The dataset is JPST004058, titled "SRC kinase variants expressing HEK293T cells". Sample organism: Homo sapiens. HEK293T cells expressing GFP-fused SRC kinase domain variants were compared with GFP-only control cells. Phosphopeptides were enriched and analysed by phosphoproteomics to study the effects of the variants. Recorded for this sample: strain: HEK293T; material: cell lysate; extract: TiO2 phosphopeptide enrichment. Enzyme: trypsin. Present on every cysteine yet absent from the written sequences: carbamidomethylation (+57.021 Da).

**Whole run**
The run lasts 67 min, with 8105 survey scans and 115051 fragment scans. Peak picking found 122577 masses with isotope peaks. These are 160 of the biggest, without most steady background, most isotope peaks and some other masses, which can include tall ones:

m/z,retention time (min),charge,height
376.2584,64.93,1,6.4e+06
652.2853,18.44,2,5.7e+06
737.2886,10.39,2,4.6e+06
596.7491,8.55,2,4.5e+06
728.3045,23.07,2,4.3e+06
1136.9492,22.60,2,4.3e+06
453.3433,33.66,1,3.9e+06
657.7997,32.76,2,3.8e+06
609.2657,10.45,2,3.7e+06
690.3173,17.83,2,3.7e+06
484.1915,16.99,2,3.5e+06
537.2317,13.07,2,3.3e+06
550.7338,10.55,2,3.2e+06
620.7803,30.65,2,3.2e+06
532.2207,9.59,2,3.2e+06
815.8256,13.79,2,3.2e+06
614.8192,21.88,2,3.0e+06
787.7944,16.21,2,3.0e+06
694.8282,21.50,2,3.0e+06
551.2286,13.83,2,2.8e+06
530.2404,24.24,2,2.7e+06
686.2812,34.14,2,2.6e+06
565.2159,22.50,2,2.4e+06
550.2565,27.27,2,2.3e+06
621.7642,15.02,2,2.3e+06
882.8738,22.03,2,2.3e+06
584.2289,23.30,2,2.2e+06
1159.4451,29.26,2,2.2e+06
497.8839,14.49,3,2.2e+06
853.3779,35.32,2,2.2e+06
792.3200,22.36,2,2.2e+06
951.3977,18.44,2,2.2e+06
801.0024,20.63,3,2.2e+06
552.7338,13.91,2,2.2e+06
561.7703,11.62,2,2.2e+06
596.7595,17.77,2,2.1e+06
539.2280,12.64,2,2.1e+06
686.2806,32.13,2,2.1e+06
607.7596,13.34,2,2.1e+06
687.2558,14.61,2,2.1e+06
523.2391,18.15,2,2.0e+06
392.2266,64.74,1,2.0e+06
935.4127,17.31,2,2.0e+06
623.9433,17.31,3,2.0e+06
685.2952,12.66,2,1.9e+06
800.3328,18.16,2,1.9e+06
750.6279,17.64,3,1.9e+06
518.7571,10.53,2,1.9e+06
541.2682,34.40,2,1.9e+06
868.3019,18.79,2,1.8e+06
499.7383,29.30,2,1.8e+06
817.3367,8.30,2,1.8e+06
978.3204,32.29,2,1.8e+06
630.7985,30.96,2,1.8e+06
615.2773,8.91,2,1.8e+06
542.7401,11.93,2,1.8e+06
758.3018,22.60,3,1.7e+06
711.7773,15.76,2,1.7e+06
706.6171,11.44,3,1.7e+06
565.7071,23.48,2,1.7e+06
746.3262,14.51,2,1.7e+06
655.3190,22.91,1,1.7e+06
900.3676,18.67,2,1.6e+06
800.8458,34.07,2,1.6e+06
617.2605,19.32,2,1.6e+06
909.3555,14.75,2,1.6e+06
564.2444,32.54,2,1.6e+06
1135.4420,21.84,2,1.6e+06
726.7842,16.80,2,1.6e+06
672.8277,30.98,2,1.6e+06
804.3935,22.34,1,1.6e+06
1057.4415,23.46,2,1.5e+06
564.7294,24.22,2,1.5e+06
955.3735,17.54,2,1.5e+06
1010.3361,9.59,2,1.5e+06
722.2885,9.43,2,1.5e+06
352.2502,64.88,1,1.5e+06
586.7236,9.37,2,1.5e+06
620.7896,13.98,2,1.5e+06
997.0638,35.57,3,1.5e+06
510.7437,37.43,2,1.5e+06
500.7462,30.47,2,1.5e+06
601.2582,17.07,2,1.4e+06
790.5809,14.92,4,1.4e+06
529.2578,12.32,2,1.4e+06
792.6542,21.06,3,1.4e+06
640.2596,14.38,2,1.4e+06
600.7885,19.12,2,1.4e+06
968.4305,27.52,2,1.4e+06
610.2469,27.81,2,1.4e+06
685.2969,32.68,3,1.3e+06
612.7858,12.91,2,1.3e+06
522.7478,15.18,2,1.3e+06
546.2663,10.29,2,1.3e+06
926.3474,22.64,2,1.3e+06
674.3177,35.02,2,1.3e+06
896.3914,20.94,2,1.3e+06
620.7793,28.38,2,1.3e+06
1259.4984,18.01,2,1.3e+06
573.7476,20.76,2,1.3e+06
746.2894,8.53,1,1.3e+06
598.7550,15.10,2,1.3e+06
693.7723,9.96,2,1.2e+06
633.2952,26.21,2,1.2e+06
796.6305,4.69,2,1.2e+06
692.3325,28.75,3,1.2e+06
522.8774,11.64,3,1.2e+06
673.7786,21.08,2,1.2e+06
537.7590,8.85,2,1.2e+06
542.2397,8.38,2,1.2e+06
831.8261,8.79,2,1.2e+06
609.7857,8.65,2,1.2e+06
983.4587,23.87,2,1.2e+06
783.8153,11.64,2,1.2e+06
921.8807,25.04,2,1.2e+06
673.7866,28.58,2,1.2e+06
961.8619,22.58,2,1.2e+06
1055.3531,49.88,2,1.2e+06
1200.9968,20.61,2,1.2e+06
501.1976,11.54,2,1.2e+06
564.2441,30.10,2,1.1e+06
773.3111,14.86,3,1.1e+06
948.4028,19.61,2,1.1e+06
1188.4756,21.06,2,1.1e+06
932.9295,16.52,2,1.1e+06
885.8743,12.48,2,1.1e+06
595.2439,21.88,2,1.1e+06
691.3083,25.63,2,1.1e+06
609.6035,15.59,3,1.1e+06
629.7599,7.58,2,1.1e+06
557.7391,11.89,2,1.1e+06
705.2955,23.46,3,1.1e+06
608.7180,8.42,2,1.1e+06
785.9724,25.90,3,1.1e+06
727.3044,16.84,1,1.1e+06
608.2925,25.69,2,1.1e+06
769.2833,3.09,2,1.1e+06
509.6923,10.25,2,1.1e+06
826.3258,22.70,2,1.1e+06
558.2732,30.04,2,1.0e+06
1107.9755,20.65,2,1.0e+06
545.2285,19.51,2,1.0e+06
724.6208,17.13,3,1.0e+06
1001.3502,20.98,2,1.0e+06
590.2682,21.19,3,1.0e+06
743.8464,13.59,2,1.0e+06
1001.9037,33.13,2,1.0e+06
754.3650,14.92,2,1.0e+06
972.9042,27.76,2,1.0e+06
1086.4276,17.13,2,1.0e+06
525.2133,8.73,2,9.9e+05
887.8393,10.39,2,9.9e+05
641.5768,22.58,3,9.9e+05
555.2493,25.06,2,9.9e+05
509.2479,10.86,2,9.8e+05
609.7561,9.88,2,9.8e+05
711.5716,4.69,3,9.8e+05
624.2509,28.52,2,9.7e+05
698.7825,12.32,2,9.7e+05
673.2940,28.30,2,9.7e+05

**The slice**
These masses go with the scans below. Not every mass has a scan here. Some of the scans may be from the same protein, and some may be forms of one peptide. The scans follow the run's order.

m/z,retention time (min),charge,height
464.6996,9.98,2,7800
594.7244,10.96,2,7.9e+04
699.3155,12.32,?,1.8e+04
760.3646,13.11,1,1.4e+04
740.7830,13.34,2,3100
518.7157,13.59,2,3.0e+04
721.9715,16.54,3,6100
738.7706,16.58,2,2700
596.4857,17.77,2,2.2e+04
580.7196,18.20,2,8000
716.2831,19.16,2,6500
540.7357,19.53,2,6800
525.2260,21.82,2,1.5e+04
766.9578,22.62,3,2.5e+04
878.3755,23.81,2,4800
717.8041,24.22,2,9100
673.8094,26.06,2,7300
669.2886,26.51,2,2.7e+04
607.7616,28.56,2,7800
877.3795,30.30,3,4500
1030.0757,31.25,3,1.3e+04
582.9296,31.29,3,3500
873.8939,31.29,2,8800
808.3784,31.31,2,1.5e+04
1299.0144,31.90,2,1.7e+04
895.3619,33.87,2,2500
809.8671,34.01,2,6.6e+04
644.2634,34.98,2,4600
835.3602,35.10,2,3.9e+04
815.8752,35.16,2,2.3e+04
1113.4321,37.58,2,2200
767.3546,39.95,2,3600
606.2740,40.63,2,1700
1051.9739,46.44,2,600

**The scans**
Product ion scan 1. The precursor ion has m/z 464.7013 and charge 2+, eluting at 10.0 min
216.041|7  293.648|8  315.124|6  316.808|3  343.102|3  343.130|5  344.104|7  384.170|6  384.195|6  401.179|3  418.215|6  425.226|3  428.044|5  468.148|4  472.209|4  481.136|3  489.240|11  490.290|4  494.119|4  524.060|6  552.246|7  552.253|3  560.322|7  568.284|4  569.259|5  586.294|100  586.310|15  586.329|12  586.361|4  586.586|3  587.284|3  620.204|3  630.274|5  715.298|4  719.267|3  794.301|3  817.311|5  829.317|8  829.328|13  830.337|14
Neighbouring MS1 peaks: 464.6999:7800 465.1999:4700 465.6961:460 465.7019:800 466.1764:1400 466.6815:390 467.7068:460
Peak labels: 216.041: Imm-Y(ph), 293.648: y5++, 343.102: b2+, 401.179: y3-NH3+, 472.209: y4-NH3+, 489.240: y4+, 568.284: y5-H2O+, 569.259: y5-NH3+, 586.294: y5+, 829.328: y6+, 830.337: y6+ M+1
Match: VY(ph)PANER (prob. 90%)
Source protein: Rab GTPase-activating protein 1-like (RABGAP1L, Q5R372)

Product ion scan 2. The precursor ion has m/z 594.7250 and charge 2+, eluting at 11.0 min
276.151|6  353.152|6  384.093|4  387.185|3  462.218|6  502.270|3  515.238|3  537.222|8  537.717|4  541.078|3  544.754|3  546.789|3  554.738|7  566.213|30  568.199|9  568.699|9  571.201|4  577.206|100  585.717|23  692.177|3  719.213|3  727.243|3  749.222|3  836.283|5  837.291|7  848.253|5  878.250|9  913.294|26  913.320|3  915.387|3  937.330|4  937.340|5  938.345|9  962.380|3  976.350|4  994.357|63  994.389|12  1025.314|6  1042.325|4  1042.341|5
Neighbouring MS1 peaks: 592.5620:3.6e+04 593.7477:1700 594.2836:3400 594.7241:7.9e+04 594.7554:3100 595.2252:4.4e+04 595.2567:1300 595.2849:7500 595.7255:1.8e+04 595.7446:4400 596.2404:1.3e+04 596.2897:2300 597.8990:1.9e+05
Peak labels: 276.151: y2+, 353.152: b4+, 387.185: y3-H2O+, 462.218: y4+, 566.213: y9++, 585.717: p-H2O++, 836.283: y6+, 913.294: b8+, 937.340: y7+, 976.350: y8-H2O+, 994.357: y8+, 1042.341: b9+
Match: GHGTY(ph)MGEEK (prob. 99%)
Source protein: Exosome complex component RRP4 (EXOSC2, Q13868)

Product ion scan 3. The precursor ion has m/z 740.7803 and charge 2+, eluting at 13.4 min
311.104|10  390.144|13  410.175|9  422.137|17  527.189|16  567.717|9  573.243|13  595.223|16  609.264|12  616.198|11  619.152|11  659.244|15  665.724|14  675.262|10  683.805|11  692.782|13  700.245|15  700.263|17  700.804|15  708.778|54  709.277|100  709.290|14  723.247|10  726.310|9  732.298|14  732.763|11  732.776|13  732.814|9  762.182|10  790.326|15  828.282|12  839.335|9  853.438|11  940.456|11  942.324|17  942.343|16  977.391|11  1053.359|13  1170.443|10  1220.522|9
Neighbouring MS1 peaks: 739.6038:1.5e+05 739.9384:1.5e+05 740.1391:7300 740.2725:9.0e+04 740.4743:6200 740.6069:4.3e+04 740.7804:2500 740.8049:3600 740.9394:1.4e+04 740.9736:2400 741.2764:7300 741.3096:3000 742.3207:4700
Peak labels: 311.104: b2+, 390.144: y2+, 410.175: b3+, 527.189: y8-H2O++, 616.198: y4-H2O+, 659.244: y10++, 708.778: p-CH4SO++, 790.326: b6+, 828.282: y6+, 942.343: y7+, 1053.359: y8-H2O+, 1170.443: y9+
Match: YM(ox)VENHGEDY(ph)K (prob. 99%)
Source protein: Nucleolar protein 16 (NOP16, Q9Y3C1)

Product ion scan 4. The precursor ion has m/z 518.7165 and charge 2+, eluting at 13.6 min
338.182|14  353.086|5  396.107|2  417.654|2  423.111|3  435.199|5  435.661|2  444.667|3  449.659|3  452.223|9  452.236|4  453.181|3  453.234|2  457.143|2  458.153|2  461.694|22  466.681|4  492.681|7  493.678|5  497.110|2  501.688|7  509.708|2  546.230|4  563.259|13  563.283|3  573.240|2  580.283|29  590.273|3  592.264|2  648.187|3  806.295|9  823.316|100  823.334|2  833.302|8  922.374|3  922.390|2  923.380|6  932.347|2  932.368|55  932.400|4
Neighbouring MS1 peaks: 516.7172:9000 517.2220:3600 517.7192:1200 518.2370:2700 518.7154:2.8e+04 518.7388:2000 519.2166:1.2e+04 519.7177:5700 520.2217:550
Peak labels: 338.182: y2+, 435.199: y3-NH3+, 452.223: y3+, 453.181: y6-NH3++, 457.143: b3+, 461.694: y6++, 509.708: p-H2O++, 563.259: y4-NH3+, 580.283: y4+, 806.295: y5-NH3+, 823.316: y5+, 922.390: y6+
Match: NVY(ph)QNYR (prob. 99%)
Source protein: Exocyst complex component 8 (EXOC8, Q8IYI6)

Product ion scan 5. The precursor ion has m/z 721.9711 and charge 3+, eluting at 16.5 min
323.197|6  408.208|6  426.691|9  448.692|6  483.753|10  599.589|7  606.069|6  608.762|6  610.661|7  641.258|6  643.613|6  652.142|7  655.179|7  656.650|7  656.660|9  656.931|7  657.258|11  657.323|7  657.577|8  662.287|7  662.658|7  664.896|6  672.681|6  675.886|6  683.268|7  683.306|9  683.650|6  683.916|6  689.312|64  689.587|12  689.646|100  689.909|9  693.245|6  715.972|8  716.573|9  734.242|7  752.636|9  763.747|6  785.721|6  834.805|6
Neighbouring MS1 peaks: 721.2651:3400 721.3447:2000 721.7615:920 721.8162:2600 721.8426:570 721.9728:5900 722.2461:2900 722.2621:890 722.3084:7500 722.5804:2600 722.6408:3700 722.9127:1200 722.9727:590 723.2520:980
Peak labels: 689.312: p-H3PO4+++, 689.646: p-H3PO4+++ M+1, 715.972: p-H2O+++
Match: RSRPTSEGSDIES(ph)T(ph)EPQK (prob. 10%) or RSRPTSEGS(ph)DIES(ph)TEPQK (prob. 10%) or RSRPTS(ph)EGS(ph)DIESTEPQK (prob. 5%) or RS(ph)RPTSEGS(ph)DIESTEPQK (prob. 5%)
The site of the modification is ambiguous.
Source protein: La-related protein 7 (LARP7, Q4G0J3), if the peptide is right

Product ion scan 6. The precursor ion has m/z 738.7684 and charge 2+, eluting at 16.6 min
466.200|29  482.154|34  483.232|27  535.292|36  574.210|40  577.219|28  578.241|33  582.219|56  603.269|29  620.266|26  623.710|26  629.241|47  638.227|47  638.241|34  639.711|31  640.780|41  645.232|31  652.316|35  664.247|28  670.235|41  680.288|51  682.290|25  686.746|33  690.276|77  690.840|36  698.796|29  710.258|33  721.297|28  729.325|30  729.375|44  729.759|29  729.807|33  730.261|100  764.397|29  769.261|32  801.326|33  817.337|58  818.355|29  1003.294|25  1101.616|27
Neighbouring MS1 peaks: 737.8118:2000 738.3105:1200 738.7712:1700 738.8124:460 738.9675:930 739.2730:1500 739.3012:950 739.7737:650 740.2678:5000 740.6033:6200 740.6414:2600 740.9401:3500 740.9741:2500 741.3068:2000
Peak labels: 638.227: y8++, 680.288: y4+, 686.746: y9-NH3++, 729.759: p-H2O++, 730.261: p-NH3++, 817.337: y5+
Match: SNYS(ph)QHVY(ph)YR (prob. 45%) or SNYS(ph)QHVYY(ph)R (prob. 25%) or S(ph)NYSQHVY(ph)YR (prob. 10%)
The site of the modification is ambiguous.
Source protein: Zinc finger protein Rlf (RLF, Q13129), if the peptide is right

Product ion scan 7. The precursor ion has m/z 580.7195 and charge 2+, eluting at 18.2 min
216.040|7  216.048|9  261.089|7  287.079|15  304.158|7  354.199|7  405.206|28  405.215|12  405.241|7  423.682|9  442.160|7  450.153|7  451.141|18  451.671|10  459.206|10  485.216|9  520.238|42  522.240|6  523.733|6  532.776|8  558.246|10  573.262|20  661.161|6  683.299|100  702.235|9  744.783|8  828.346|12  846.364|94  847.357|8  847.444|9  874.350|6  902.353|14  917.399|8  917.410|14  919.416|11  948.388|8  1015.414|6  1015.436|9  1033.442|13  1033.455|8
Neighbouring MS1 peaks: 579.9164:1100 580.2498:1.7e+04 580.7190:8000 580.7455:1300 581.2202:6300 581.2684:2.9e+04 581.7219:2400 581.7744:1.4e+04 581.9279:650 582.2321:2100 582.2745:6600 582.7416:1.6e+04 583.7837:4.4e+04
Peak labels: 216.040: a1+, 287.079: a2+, 304.158: y2+, 405.206: y3+, 423.682: y6++, 442.160: int(YYD), 459.206: y7++, 520.238: y4+, 683.299: y5+, 828.346: y6-H2O+, 846.364: y6+, 917.399: y7+
Match: Y(ph)AYYDTER (prob. 99%)
Source protein: Eukaryotic translation initiation factor 3 subunit F (EIF3F, O00303)

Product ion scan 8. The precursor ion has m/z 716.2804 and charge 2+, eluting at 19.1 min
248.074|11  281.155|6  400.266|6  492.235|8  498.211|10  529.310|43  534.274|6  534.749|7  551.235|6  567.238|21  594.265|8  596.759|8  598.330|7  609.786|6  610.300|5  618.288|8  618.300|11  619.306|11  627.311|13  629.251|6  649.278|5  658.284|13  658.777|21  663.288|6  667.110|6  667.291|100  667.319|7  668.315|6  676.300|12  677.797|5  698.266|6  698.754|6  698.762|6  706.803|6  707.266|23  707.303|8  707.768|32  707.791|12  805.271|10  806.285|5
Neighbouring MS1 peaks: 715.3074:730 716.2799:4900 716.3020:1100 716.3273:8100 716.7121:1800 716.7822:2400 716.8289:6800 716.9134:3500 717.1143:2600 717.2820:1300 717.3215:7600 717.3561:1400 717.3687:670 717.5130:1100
Peak labels: 248.074: b2+, 498.211: b4+, 529.310: y5+, 567.238: b5-H3PO4+, 598.330: y6-H3PO4+, 667.291: p-H3PO4++, 707.266: p-H2O++, 707.768: p-NH3++, 805.271: b7-H3PO4+
Match: CSLHS(ph)AS(ph)PASVR (prob. 90%)
Source protein: NHS-like protein 3 (NHSL3, Q9P206)

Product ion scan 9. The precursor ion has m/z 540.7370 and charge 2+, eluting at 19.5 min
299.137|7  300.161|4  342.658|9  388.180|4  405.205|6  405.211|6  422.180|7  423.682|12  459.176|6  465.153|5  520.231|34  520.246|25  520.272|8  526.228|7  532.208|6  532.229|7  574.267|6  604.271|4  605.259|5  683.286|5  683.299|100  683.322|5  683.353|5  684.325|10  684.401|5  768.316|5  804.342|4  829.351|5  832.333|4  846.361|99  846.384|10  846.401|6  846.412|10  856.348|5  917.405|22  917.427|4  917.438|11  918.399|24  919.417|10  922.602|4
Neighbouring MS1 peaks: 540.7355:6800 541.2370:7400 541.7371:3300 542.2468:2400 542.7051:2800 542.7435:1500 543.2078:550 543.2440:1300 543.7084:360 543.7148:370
Relative to scan 7, the neutral mass is about 79.97 Da lighter. Recurring here: scan 7's y3+, y4+, y5+, y6+, y6++ and y7+.
Peak labels: 388.180: y3-NH3+, 405.211: y3+, 423.682: y6++, 520.231: y4+, 532.229: p-NH3++, 683.299: y5+, 829.351: y6-NH3+, 846.361: y6+, 917.405: y7+
Match: YAYYDTER (prob. 99%)
Source protein: Eukaryotic translation initiation factor 3 subunit F (EIF3F, O00303)

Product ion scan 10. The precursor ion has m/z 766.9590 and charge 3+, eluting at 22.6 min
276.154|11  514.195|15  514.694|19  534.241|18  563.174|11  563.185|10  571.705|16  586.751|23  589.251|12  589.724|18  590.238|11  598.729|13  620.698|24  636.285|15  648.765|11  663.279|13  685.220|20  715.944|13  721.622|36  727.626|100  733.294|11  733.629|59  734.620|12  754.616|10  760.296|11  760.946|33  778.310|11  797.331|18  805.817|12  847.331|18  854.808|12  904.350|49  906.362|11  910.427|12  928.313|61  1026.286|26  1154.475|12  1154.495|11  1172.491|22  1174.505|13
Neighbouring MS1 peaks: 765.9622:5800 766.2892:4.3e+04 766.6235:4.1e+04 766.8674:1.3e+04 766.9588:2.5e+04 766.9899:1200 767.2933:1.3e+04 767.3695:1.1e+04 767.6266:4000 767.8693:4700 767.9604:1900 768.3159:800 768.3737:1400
Peak labels: 276.154: y2+, 534.241: y4+, 589.724: y10-H3PO4++, 663.279: y5+, 760.946: p-NH3+++
Match: GKAESSNSSSSDDS(ph)SEEEEEK picked at isotope +1 (prob. 15%) or GKAESSNSSSSDDSS(ph)EEEEEK picked at isotope +1 (prob. 15%) or GKAES(ph)SNSSSSDDSSEEEEEK picked at isotope +1 (prob. 5%) or GKAESS(ph)NSSSSDDSSEEEEEK picked at isotope +1 (prob. 5%)
The site of the modification is ambiguous.
Source protein: Nucleolar and coiled-body phosphoprotein 1 (NOLC1, Q14978), if the peptide is right

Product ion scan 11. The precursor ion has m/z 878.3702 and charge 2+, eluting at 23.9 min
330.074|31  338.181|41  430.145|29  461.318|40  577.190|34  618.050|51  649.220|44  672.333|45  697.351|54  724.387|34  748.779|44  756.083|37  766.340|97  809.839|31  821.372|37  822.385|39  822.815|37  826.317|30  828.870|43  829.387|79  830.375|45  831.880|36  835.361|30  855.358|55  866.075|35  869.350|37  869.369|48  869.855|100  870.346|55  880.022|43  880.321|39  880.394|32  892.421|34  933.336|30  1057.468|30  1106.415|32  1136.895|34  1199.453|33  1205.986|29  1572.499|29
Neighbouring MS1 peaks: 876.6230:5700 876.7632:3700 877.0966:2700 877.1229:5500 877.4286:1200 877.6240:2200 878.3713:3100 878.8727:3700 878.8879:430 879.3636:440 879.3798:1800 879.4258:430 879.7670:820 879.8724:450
Peak labels: 338.181: y2+, 766.340: y6+, 809.839: y14++, 829.387: p-H3PO4++, 835.361: y7-H3PO4+, 869.369: p-H2O++, 869.855: p-NH3++, 892.421: b9-H3PO4+, 933.336: y7+
Match: HTSGNNLVS(ph)PDTDYR (prob. 85%)
Source protein: Serine-rich coiled-coil domain-containing protein 2 (CCSER2, Q9H7U1)

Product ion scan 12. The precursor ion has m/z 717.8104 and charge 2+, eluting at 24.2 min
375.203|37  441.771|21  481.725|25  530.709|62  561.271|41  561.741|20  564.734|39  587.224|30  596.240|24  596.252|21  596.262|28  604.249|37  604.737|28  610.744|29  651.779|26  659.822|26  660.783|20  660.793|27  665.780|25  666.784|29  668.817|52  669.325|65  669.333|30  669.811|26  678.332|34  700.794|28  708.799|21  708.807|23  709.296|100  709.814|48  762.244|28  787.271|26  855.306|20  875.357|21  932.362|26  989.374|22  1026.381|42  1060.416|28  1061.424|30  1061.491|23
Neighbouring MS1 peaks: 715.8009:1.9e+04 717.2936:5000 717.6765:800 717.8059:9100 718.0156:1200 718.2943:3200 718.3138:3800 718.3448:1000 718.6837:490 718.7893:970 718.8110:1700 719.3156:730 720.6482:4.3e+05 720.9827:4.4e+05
Peak labels: 375.203: b3+, 530.709: y7++, 561.271: y4+, 564.734: b8-NH3++, 604.249: y8++, 651.779: y9-H2O++, 660.793: y9++, 668.817: p-H3PO4++, 669.325: p-H3PO4++ M+1, 708.807: p-H2O++, 709.296: p-NH3++, 787.271: y5-NH3+, 932.362: y6+, 989.374: b7+, 1060.416: y7+, 1061.424: y7+ M+1
Match: NLFQQY(ph)DRDR (prob. 99%)
Source protein: Peflin (PEF1, Q9UBV8)

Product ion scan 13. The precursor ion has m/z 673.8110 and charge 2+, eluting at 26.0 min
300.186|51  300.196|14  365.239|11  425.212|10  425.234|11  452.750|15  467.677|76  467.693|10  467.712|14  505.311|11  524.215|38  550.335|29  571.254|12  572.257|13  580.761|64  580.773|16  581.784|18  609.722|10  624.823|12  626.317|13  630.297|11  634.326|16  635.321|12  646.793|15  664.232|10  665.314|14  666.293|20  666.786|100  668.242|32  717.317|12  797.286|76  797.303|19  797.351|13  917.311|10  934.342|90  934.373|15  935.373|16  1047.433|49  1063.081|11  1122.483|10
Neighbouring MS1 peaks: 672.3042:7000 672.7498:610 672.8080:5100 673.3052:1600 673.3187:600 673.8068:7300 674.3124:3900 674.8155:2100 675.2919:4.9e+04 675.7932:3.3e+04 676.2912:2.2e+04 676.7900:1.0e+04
Peak labels: 300.196: b3+, 425.212: y3+, 467.677: y6++, 524.215: y7++, 550.335: b5+, 572.257: y8-NH3++, 580.761: y8++, 624.823: p-H3PO4++, 630.297: y9++, 668.242: y4+, 797.286: y5+, 917.311: y6-NH3+, 934.342: y6+, 1047.433: y7+
Match: SVLIHEY(ph)YSR (prob. 90%) or SVLIHEYY(ph)SR (prob. 5%)
The site of the modification is ambiguous.
Source protein: Eukaryotic translation initiation factor 3 subunit F (EIF3F, O00303)

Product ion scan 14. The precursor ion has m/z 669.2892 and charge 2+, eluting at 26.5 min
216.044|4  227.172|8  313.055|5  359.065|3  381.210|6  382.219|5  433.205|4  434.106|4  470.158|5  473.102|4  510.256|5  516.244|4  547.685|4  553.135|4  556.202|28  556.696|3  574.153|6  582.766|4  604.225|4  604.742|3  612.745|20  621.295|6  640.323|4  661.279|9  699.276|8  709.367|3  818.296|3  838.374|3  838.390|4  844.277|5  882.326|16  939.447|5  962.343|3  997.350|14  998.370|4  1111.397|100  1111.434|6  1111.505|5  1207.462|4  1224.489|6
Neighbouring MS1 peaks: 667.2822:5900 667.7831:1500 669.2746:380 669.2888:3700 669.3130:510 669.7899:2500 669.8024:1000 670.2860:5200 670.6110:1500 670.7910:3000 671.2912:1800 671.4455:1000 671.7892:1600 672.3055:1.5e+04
Peak labels: 216.044: Imm-Y(ph), 227.172: b2+, 359.065: int(DY(ph)), 381.210: y3+, 510.256: y4+, 547.685: y8-NH3++, 556.202: y8++, 604.225: y9-NH3++, 612.745: y9++, 621.295: y5-H2O+, 699.276: b5+, 882.326: y6+, 997.350: y7+, 1111.397: y8+, 1207.462: y9-NH3+, 1224.489: y9+
Match: IINDY(ph)EEFSK (prob. 99%)
Source protein: Caspase-8 (CASP8, Q14790)

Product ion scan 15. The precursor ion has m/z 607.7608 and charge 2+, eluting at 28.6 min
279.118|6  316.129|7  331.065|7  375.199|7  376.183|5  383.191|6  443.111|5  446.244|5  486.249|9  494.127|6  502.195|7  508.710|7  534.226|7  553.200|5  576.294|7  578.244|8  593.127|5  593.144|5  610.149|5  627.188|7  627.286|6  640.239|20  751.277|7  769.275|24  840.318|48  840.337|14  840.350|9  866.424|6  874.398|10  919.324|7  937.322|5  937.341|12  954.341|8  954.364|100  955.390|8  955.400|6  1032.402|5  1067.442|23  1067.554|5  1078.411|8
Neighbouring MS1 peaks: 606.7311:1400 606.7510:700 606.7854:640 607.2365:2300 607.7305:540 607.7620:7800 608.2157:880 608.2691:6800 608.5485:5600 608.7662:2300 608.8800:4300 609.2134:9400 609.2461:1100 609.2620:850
Peak labels: 375.199: b3+, 446.244: b4+, 534.226: y8++, 553.200: y3+, 640.239: y4+, 751.277: y5-H2O+, 769.275: y5+, 840.318: y6+, 937.341: y7-NH3+, 954.364: y7+, 1067.442: y8+
Match: FLNAESY(ph)YK (prob. 50%) or FLNAESYY(ph)K (prob. 50%)
The site of the modification is ambiguous.
Source protein: Tetratricopeptide repeat protein 14 (TTC14, Q96N46)

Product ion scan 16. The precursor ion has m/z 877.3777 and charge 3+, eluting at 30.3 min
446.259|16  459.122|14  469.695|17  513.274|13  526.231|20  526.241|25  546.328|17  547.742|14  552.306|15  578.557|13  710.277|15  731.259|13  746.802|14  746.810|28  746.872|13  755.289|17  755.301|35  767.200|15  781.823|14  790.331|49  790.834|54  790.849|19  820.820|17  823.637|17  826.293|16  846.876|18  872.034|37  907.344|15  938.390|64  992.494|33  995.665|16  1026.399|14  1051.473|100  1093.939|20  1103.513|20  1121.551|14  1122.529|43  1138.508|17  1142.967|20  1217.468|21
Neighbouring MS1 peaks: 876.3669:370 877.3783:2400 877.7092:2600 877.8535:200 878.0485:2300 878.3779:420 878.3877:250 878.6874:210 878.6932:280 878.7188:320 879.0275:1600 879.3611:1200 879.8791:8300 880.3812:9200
Peak labels: 446.259: y4+, 469.695: b8++, 526.241: b9++, 710.277: b6+, 746.810: y13++, 755.301: b12++, 781.823: y14-NH3++, 790.331: y14++, 790.834: y14++ M+1, 846.876: y15++, 938.390: b8+, 992.494: y10+, 1051.473: b9+, 1103.513: y11-H2O+, 1138.508: b10+
Match: HEQADEDLLSQY(ph)EN(deam)GSSTVVEAK (prob. 75%)
Source protein: DNA topoisomerase 2-binding protein 1 (TOPBP1, Q92547), if the peptide is right

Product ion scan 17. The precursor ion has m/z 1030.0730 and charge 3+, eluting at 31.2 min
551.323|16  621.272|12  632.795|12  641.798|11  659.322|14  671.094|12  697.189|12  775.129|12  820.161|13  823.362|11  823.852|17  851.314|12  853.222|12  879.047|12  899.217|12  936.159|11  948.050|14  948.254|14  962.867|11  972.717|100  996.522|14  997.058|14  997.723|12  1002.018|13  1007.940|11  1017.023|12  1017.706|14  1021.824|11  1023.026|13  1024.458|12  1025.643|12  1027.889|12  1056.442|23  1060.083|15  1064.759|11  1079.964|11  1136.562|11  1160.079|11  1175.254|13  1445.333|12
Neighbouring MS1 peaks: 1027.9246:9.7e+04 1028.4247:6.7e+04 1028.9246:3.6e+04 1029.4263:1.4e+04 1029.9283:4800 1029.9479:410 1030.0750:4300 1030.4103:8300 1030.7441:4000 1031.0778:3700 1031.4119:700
Peak labels: 551.323: b6+, 962.867: y15++, 972.717: y24+++
Match: TAPPALPTGY(ph)DSEEEEESRPMSY(ph)DEK (prob. 15%) or TAPPALPTGY(ph)DSEEEEESRPMS(ph)YDEK (prob. 10%) or TAPPALPTGY(ph)DS(ph)EEEEESRPMSYDEK (prob. 10%) or TAPPALPTGY(ph)DSEEEEES(ph)RPMSYDEK (prob. 5%)
The site of the modification is ambiguous.
Source protein: Bromodomain-containing protein 2 (BRD2, P25440), if the peptide is right

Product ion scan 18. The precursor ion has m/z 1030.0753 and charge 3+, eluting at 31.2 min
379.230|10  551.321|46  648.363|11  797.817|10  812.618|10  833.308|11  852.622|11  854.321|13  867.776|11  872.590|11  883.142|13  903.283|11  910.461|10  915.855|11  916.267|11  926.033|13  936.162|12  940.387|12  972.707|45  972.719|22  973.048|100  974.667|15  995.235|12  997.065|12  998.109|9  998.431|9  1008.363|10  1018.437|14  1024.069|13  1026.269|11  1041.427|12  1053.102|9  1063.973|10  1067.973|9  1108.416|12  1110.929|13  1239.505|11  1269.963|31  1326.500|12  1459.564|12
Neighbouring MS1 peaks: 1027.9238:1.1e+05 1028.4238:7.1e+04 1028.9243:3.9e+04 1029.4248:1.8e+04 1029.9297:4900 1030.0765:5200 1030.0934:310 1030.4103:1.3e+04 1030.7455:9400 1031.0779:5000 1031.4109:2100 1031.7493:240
Peak labels: 551.321: b6+, 648.363: b7+, 972.707: y24+++, 973.048: y24+++ M+1, 1024.069: p-H2O+++
Match: TAPPALPTGY(ph)DSEEEEESRPMS(ph)YDEK (prob. 10%) or TAPPALPTGYDSEEEEESRPMS(ph)Y(ph)DEK (prob. 10%) or TAPPALPTGYDSEEEEES(ph)RPMSY(ph)DEK (prob. 10%) or TAPPALPTGY(ph)DSEEEEES(ph)RPMSYDEK (prob. 5%)
The site of the modification is ambiguous.
Source protein: Bromodomain-containing protein 2 (BRD2, P25440), if the peptide is right

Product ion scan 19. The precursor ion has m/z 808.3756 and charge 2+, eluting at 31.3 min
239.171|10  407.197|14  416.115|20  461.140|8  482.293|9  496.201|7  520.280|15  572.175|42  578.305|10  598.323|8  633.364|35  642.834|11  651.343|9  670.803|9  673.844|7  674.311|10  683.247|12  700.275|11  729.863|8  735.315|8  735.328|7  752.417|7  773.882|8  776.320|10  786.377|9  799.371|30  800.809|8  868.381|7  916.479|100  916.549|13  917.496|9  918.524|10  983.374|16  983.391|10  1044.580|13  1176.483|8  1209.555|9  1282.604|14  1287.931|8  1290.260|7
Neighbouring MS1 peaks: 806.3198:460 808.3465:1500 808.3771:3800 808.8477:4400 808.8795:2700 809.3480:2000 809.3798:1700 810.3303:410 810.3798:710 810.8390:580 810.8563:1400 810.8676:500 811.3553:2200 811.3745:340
Peak labels: 407.197: y3+, 520.280: y4+, 572.175: b4+, 578.305: y10-NH3++, 633.364: y5+, 642.834: y11-NH3++, 651.343: y11++, 670.803: b11++, 683.247: b5-NH3+, 700.275: b5+, 735.328: b12++, 799.371: p-H2O++, 916.479: y8+, 983.391: b8+, 1044.580: y9+, 1209.555: b10+
Match: AY(ph)EQKPADLLMEK (prob. 99%)
Source protein: DNA excision repair protein ERCC-1 (ERCC1, P07992)

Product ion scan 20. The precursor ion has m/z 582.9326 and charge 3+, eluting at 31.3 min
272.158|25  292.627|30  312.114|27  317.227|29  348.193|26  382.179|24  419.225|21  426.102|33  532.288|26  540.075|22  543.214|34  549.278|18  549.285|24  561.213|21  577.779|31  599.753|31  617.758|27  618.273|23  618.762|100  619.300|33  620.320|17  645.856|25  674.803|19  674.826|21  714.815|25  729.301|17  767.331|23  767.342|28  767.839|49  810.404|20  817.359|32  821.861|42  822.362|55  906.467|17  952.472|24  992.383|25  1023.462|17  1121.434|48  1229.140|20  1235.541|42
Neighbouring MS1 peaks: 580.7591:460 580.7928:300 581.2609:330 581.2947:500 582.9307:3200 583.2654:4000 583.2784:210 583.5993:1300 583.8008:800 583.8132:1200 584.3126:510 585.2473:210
Peak labels: 312.114: b3-NH3+, 549.278: y4+, 561.213: y8++, 617.758: y9++, 620.320: y5+, 767.331: y12++, 992.383: y7+, 1121.434: y8+
Match: NVDAILEEY(ph)ANCKK (prob. 90%)
Source protein: Mortality factor 4-like protein 2 (MORF4L2, Q15014)

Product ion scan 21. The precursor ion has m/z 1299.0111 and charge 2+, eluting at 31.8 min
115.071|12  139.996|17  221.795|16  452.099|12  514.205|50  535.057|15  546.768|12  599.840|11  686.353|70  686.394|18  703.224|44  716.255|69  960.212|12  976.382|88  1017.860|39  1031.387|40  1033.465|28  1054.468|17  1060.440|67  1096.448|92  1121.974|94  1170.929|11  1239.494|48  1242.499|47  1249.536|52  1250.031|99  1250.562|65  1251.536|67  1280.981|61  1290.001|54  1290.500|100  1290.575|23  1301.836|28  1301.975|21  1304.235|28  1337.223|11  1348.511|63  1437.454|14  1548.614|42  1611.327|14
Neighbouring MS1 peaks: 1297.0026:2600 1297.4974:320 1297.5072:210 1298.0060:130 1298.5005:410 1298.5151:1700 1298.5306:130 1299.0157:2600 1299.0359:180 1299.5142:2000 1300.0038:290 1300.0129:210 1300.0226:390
Peak labels: no ion series assigned
Match: unknown

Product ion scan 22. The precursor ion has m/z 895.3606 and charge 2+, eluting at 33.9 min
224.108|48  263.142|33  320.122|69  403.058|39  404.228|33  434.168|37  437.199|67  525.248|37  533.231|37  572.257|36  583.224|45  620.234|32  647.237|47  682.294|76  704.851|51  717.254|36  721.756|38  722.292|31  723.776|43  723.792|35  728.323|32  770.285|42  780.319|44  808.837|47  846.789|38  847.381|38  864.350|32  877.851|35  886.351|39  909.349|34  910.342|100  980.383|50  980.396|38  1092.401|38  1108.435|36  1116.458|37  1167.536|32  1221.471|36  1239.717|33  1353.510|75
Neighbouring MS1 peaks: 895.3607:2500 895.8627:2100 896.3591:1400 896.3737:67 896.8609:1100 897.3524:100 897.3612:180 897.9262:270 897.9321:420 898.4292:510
Peak labels: 320.122: b3-H2O+, 437.199: b4+, 533.231: b5-H2O+, 620.234: y9++, 647.237: y4+, 682.294: b6+, 864.350: b8-NH3+, 886.351: p-H2O++, 909.349: y6+, 980.383: y7+, 1108.435: y8+, 1221.471: y9-H2O+, 1353.510: y10+
Match: SSYVNMQAFDY(ph)EQK (prob. 90%)
Source protein: Protein bicaudal C homolog 1 (BICC1, Q9H694)

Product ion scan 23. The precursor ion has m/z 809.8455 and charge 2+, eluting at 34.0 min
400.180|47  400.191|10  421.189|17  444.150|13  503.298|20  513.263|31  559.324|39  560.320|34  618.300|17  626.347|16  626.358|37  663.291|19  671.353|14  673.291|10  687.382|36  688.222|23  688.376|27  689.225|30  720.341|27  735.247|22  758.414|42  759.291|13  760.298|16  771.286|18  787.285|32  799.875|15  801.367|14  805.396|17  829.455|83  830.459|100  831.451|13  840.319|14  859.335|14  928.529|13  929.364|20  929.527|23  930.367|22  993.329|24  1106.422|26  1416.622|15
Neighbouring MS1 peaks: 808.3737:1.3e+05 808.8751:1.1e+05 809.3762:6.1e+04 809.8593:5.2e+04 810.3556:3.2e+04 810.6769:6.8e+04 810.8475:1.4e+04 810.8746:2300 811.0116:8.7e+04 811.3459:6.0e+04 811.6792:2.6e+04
Peak labels: 400.180: b4+, 513.263: b5+, 626.347: b6+, 735.247: y5+, 993.329: y7+, 1106.422: y8+
Match: NVDAILEEY(ph)ANCK (prob. 90%)
Source protein: Mortality factor 4-like protein 2 (MORF4L2, Q15014)

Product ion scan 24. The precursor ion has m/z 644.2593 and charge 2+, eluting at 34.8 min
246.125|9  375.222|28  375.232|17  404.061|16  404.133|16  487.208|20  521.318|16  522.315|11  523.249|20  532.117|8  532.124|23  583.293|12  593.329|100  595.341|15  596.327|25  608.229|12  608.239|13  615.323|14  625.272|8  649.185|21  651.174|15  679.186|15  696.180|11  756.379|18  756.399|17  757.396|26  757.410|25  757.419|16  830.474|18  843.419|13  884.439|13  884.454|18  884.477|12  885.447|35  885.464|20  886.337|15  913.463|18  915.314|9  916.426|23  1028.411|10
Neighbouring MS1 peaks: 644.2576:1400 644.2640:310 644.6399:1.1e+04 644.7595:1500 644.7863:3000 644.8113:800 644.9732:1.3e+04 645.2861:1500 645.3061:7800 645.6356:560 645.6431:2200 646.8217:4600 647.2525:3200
Peak labels: 375.222: y3+, 404.061: b2+, 532.124: b3+, 593.329: y5+, 756.399: y6+, 884.454: y7+, 885.464: y7+ M+1
Match: Y(ph)CQYAFDLK (prob. 99%)
Source protein: Mothers against decapentaplegic homolog 4 (SMAD4, Q13485)

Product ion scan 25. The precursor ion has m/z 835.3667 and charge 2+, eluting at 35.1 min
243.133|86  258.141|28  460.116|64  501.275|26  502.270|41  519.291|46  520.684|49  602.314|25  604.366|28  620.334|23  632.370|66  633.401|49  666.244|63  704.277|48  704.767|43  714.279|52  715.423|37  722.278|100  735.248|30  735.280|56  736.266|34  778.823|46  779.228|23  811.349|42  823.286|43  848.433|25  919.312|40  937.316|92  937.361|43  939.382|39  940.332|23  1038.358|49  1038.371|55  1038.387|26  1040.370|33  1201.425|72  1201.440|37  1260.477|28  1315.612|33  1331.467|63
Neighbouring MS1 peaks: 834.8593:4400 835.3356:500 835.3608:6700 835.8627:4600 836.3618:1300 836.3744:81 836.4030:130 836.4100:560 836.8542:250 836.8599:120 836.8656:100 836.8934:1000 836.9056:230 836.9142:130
Peak labels: 258.141: y2-H2O+, 604.366: a5+, 632.370: b5+, 722.278: y11++, 735.248: y5+, 778.823: y12++, 848.433: b7+, 919.312: y7-H2O+, 937.316: y7+, 1038.371: y8+, 1201.425: y9+
Match: LLLEYTDSSY(ph)EEK (prob. 98%)
Source protein: Glutathione S-transferase Mu 4 (GSTM4, Q03013) (or a close relative)

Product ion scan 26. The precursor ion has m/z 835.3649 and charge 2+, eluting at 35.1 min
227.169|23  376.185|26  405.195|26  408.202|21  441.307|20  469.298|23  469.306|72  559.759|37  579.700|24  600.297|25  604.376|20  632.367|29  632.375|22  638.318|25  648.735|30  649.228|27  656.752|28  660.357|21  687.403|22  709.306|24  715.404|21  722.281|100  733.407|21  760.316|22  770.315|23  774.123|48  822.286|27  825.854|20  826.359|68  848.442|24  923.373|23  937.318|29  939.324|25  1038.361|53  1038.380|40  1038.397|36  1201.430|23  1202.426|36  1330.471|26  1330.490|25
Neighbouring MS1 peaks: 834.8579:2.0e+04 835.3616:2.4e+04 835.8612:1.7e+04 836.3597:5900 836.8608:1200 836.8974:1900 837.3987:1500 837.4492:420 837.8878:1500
The same precursor as scan 25 and at about the same time. The peaks in common include scan 25's b5+, b7+, y7+, y8+, y9+ and y11++.
Peak labels: 405.195: y3+, 441.307: a4+, 469.298: b4+, 632.367: b5+, 715.404: b6-H2O+, 722.281: y11++, 733.407: b6+, 770.315: y12-NH3++, 822.286: y6+, 826.359: p-H2O++, 848.442: b7+, 937.318: y7+, 1038.361: y8+, 1201.430: y9+, 1330.471: y10+
Match: LLLEYTDSSY(ph)EEK (prob. 95%)
Source protein: Glutathione S-transferase Mu 4 (GSTM4, Q03013) (or a close relative)

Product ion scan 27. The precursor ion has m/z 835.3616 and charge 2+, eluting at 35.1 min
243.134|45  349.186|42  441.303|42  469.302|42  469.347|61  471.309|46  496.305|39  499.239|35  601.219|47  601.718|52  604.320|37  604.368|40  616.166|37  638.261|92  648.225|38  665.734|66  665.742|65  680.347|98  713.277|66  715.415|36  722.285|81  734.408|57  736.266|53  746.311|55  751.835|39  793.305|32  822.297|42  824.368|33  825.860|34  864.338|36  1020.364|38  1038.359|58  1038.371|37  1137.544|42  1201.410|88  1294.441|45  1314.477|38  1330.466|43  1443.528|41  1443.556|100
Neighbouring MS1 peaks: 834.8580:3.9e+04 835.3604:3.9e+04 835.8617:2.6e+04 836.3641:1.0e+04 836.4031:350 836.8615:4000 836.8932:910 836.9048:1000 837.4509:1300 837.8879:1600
The same precursor as scan 26 and at about the same time. Shared peaks include scan 26's b4+, y6+, y8+, y9+, y10+ and y11++.
Peak labels: 469.302: b4+, 601.219: y9++, 601.718: y9++ M+1, 648.225: y4+, 665.742: y10++, 713.277: y11-H2O++, 715.415: b6-H2O+, 722.285: y11++, 822.297: y6+, 1020.364: y8-H2O+, 1038.371: y8+, 1201.410: y9+, 1330.466: y10+, 1443.556: y11+
Match: LLLEYTDSSY(ph)EEK (prob. 90%)
Source protein: Glutathione S-transferase Mu 4 (GSTM4, Q03013) (or a close relative)

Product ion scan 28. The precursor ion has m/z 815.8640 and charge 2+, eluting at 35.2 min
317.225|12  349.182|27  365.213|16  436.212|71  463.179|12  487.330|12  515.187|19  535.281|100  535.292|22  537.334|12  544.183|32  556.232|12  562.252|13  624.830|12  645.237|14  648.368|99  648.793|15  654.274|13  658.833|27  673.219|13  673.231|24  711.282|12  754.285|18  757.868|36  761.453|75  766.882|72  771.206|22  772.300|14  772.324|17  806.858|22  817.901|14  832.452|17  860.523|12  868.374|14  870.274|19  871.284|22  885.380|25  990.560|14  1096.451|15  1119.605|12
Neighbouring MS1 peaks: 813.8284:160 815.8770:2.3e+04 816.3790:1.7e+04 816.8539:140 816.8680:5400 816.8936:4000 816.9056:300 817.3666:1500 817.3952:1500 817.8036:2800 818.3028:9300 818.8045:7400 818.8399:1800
Peak labels: 349.182: y3+, 436.212: y4+, 535.281: y5+, 544.183: b5-H3PO4+, 648.368: y6+, 658.833: y12-H3PO4++, 673.231: b6-H3PO4+, 761.453: y7+, 766.882: p-H3PO4++, 771.206: b6+, 772.300: b7-H3PO4+, 806.858: p-H2O++, 860.523: y8+, 870.274: b7+, 885.380: b8-H3PO4+, 1096.451: b9+
Match: SES(ph)EEEVLLVSSSR (prob. 75%) or S(ph)ESEEEVLLVSSSR (prob. 25%)
The site of the modification is ambiguous.
Source protein: Diphosphoinositol polyphosphate phosphohydrolase 1 (NUDT3, O95989)

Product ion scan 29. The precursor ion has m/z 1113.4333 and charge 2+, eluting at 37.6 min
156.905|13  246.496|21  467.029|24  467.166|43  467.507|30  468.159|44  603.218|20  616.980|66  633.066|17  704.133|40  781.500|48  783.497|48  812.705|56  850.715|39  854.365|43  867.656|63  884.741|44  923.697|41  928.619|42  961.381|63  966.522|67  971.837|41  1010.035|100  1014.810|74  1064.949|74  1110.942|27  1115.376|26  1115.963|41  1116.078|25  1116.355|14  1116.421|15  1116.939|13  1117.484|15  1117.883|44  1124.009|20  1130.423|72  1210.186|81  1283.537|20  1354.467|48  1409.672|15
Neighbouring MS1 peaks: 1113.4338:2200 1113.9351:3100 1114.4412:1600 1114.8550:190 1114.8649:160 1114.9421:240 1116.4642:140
Peak labels: 468.159: b3+, 854.365: y6-H2O+, 961.381: b7+, 1354.467: b10+
Match: (pyro)-QIY(ph)YSDKYDDEEFEYR (prob. 55%)
Source protein: Cyclin-dependent kinases regulatory subunit 1 (CKS1B, P61024), if the peptide is right

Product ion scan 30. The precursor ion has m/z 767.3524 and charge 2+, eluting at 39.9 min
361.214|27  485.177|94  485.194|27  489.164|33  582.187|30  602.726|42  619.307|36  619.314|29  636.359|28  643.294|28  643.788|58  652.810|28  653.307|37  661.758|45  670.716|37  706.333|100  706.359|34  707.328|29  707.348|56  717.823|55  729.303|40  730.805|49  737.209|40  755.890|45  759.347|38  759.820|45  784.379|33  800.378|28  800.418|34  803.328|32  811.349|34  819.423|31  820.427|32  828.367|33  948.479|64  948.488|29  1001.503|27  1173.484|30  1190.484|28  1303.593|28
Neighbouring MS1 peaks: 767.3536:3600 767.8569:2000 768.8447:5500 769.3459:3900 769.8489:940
Peak labels: 361.214: y3+, 485.177: int(LY(ph)Q), 619.307: y5+, 643.294: y10-H2O++, 643.788: y10-NH3++, 706.333: y6+, 717.823: y11++, 800.378: a6+, 811.349: b6-NH3+, 819.423: y7+, 820.427: y7+ M+1, 828.367: b6+, 1173.484: b9+, 1303.593: y10+
Match: VMLY(ph)QISEEVSR (prob. 99%)
Source protein: Caspase-8 (CASP8, Q14790)

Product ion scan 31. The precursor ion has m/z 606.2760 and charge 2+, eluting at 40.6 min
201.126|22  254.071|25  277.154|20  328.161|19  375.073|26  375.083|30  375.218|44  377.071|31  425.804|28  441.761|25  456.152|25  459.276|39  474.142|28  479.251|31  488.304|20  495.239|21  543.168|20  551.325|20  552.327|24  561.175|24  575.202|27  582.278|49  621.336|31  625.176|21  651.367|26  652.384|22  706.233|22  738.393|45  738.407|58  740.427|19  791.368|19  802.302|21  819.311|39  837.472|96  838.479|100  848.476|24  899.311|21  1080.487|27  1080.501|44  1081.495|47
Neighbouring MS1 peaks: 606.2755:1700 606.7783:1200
Peak labels: 375.073: b2+, 375.218: y3+, 474.142: b3+, 488.304: y4+, 543.168: b4-H2O+, 561.175: b4+, 651.367: y5+, 706.233: b5-H2O+, 738.407: y6+, 819.311: b6-H2O+, 837.472: y7+, 838.479: y7+ M+1, 1080.501: y8+, 1081.495: y8+ M+1
Match: MY(ph)VSYLLDK (prob. 99%)
Source protein: Homeobox protein CDX-2 (CDX2, Q99626)

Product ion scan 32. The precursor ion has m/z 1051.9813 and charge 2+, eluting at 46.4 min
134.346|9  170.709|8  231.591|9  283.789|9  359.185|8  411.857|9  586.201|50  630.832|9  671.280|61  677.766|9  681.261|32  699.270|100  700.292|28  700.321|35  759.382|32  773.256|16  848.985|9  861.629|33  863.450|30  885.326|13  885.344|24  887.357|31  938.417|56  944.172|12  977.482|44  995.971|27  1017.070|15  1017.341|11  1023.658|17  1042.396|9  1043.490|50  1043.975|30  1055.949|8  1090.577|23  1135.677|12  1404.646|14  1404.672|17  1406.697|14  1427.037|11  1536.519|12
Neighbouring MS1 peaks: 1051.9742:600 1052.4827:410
Peak labels: 586.201: b4+, 671.280: a5+, 681.261: b5-H2O+, 699.270: b5+, 759.382: y14++, 885.344: b7+, 938.417: y16++, 977.482: y9+, 1090.577: y10+, 1404.672: y13+
Match: NLY(ph)DIGEQLDSEDLASLK (prob. 90%)
Source protein: Caspase-8 (CASP8, Q14790)

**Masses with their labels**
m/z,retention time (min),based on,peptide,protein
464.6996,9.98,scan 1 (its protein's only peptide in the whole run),VY(ph)PANER,RABGAP1L (rests on one peptide)
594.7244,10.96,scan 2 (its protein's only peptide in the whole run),GHGTY(ph)MGEEK,EXOSC2 (rests on one peptide)
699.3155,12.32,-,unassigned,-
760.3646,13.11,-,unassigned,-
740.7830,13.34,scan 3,YM(ox)VENHGEDY(ph)K,NOP16
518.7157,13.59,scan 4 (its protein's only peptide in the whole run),NVY(ph)QNYR,EXOC8 (rests on one peptide)
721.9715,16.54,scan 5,RSRPTSEGSDIES(ph)T(ph)EPQK (only a guess),"LARP7, if the peptide is right"
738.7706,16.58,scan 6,SNYS(ph)QHVY(ph)YR (only a guess),"RLF, if the peptide is right"
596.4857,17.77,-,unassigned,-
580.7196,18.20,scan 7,Y(ph)AYYDTER,EIF3F
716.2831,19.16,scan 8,CSLHS(ph)AS(ph)PASVR,NHSL3
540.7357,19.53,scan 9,YAYYDTER,EIF3F
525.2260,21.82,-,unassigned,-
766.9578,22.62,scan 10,GKAESSNSSSSDDS(ph)SEEEEEK picked at isotope +1 (only a guess),"NOLC1, if the peptide is right"
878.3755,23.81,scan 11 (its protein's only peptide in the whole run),HTSGNNLVS(ph)PDTDYR,CCSER2 (rests on one peptide)
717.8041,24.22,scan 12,NLFQQY(ph)DRDR,PEF1
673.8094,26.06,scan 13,SVLIHEY(ph)YSR (site uncertain),EIF3F
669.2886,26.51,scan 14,IINDY(ph)EEFSK,CASP8
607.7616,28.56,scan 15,FLNAESY(ph)YK (site uncertain),TTC14
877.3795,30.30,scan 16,HEQADEDLLSQY(ph)EN(deam)GSSTVVEAK (uncertain),"TOPBP1, if the peptide is right"
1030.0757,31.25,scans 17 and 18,TAPPALPTGY(ph)DSEEEEESRPMSY(ph)DEK (only a guess),"BRD2, if the peptide is right"
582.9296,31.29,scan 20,NVDAILEEY(ph)ANCKK,MORF4L2
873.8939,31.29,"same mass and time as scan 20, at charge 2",NVDAILEEY(ph)ANCKK,MORF4L2
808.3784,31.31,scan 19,AY(ph)EQKPADLLMEK,ERCC1
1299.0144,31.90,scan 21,unassigned,-
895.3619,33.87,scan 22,SSYVNMQAFDY(ph)EQK,BICC1
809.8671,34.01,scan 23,NVDAILEEY(ph)ANCK,MORF4L2
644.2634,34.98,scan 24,Y(ph)CQYAFDLK,SMAD4
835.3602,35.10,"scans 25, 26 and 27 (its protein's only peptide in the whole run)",LLLEYTDSSY(ph)EEK,GSTM4 (or a close relative) (rests on one peptide)
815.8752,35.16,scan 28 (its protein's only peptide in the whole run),SES(ph)EEEVLLVSSSR (site uncertain),NUDT3 (rests on one peptide)
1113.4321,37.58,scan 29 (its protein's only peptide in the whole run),(pyro)-QIY(ph)YSDKYDDEEFEYR (uncertain),"CKS1B, if the peptide is right (rests on one peptide)"
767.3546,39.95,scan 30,VMLY(ph)QISEEVSR,CASP8
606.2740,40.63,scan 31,MY(ph)VSYLLDK,CDX2
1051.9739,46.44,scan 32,NLY(ph)DIGEQLDSEDLASLK,CASP8

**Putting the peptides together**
- Scans 7, 9 and 13: 2 peptides of Eukaryotic translation initiation factor 3 subunit F (EIF3F, O00303). These scans cover residues 183-192 and 239-246 of its 357 residues.
- Scans 14, 30 and 32: 3 peptides of Caspase-8 (CASP8, Q14790). These scans cover residues 6-23, 103-114 and 174-183 of its 479 residues.
- Scans 20 and 23: 2 peptides of Mortality factor 4-like protein 2 (MORF4L2, Q15014). These scans cover residues 154-167 of its 288 residues.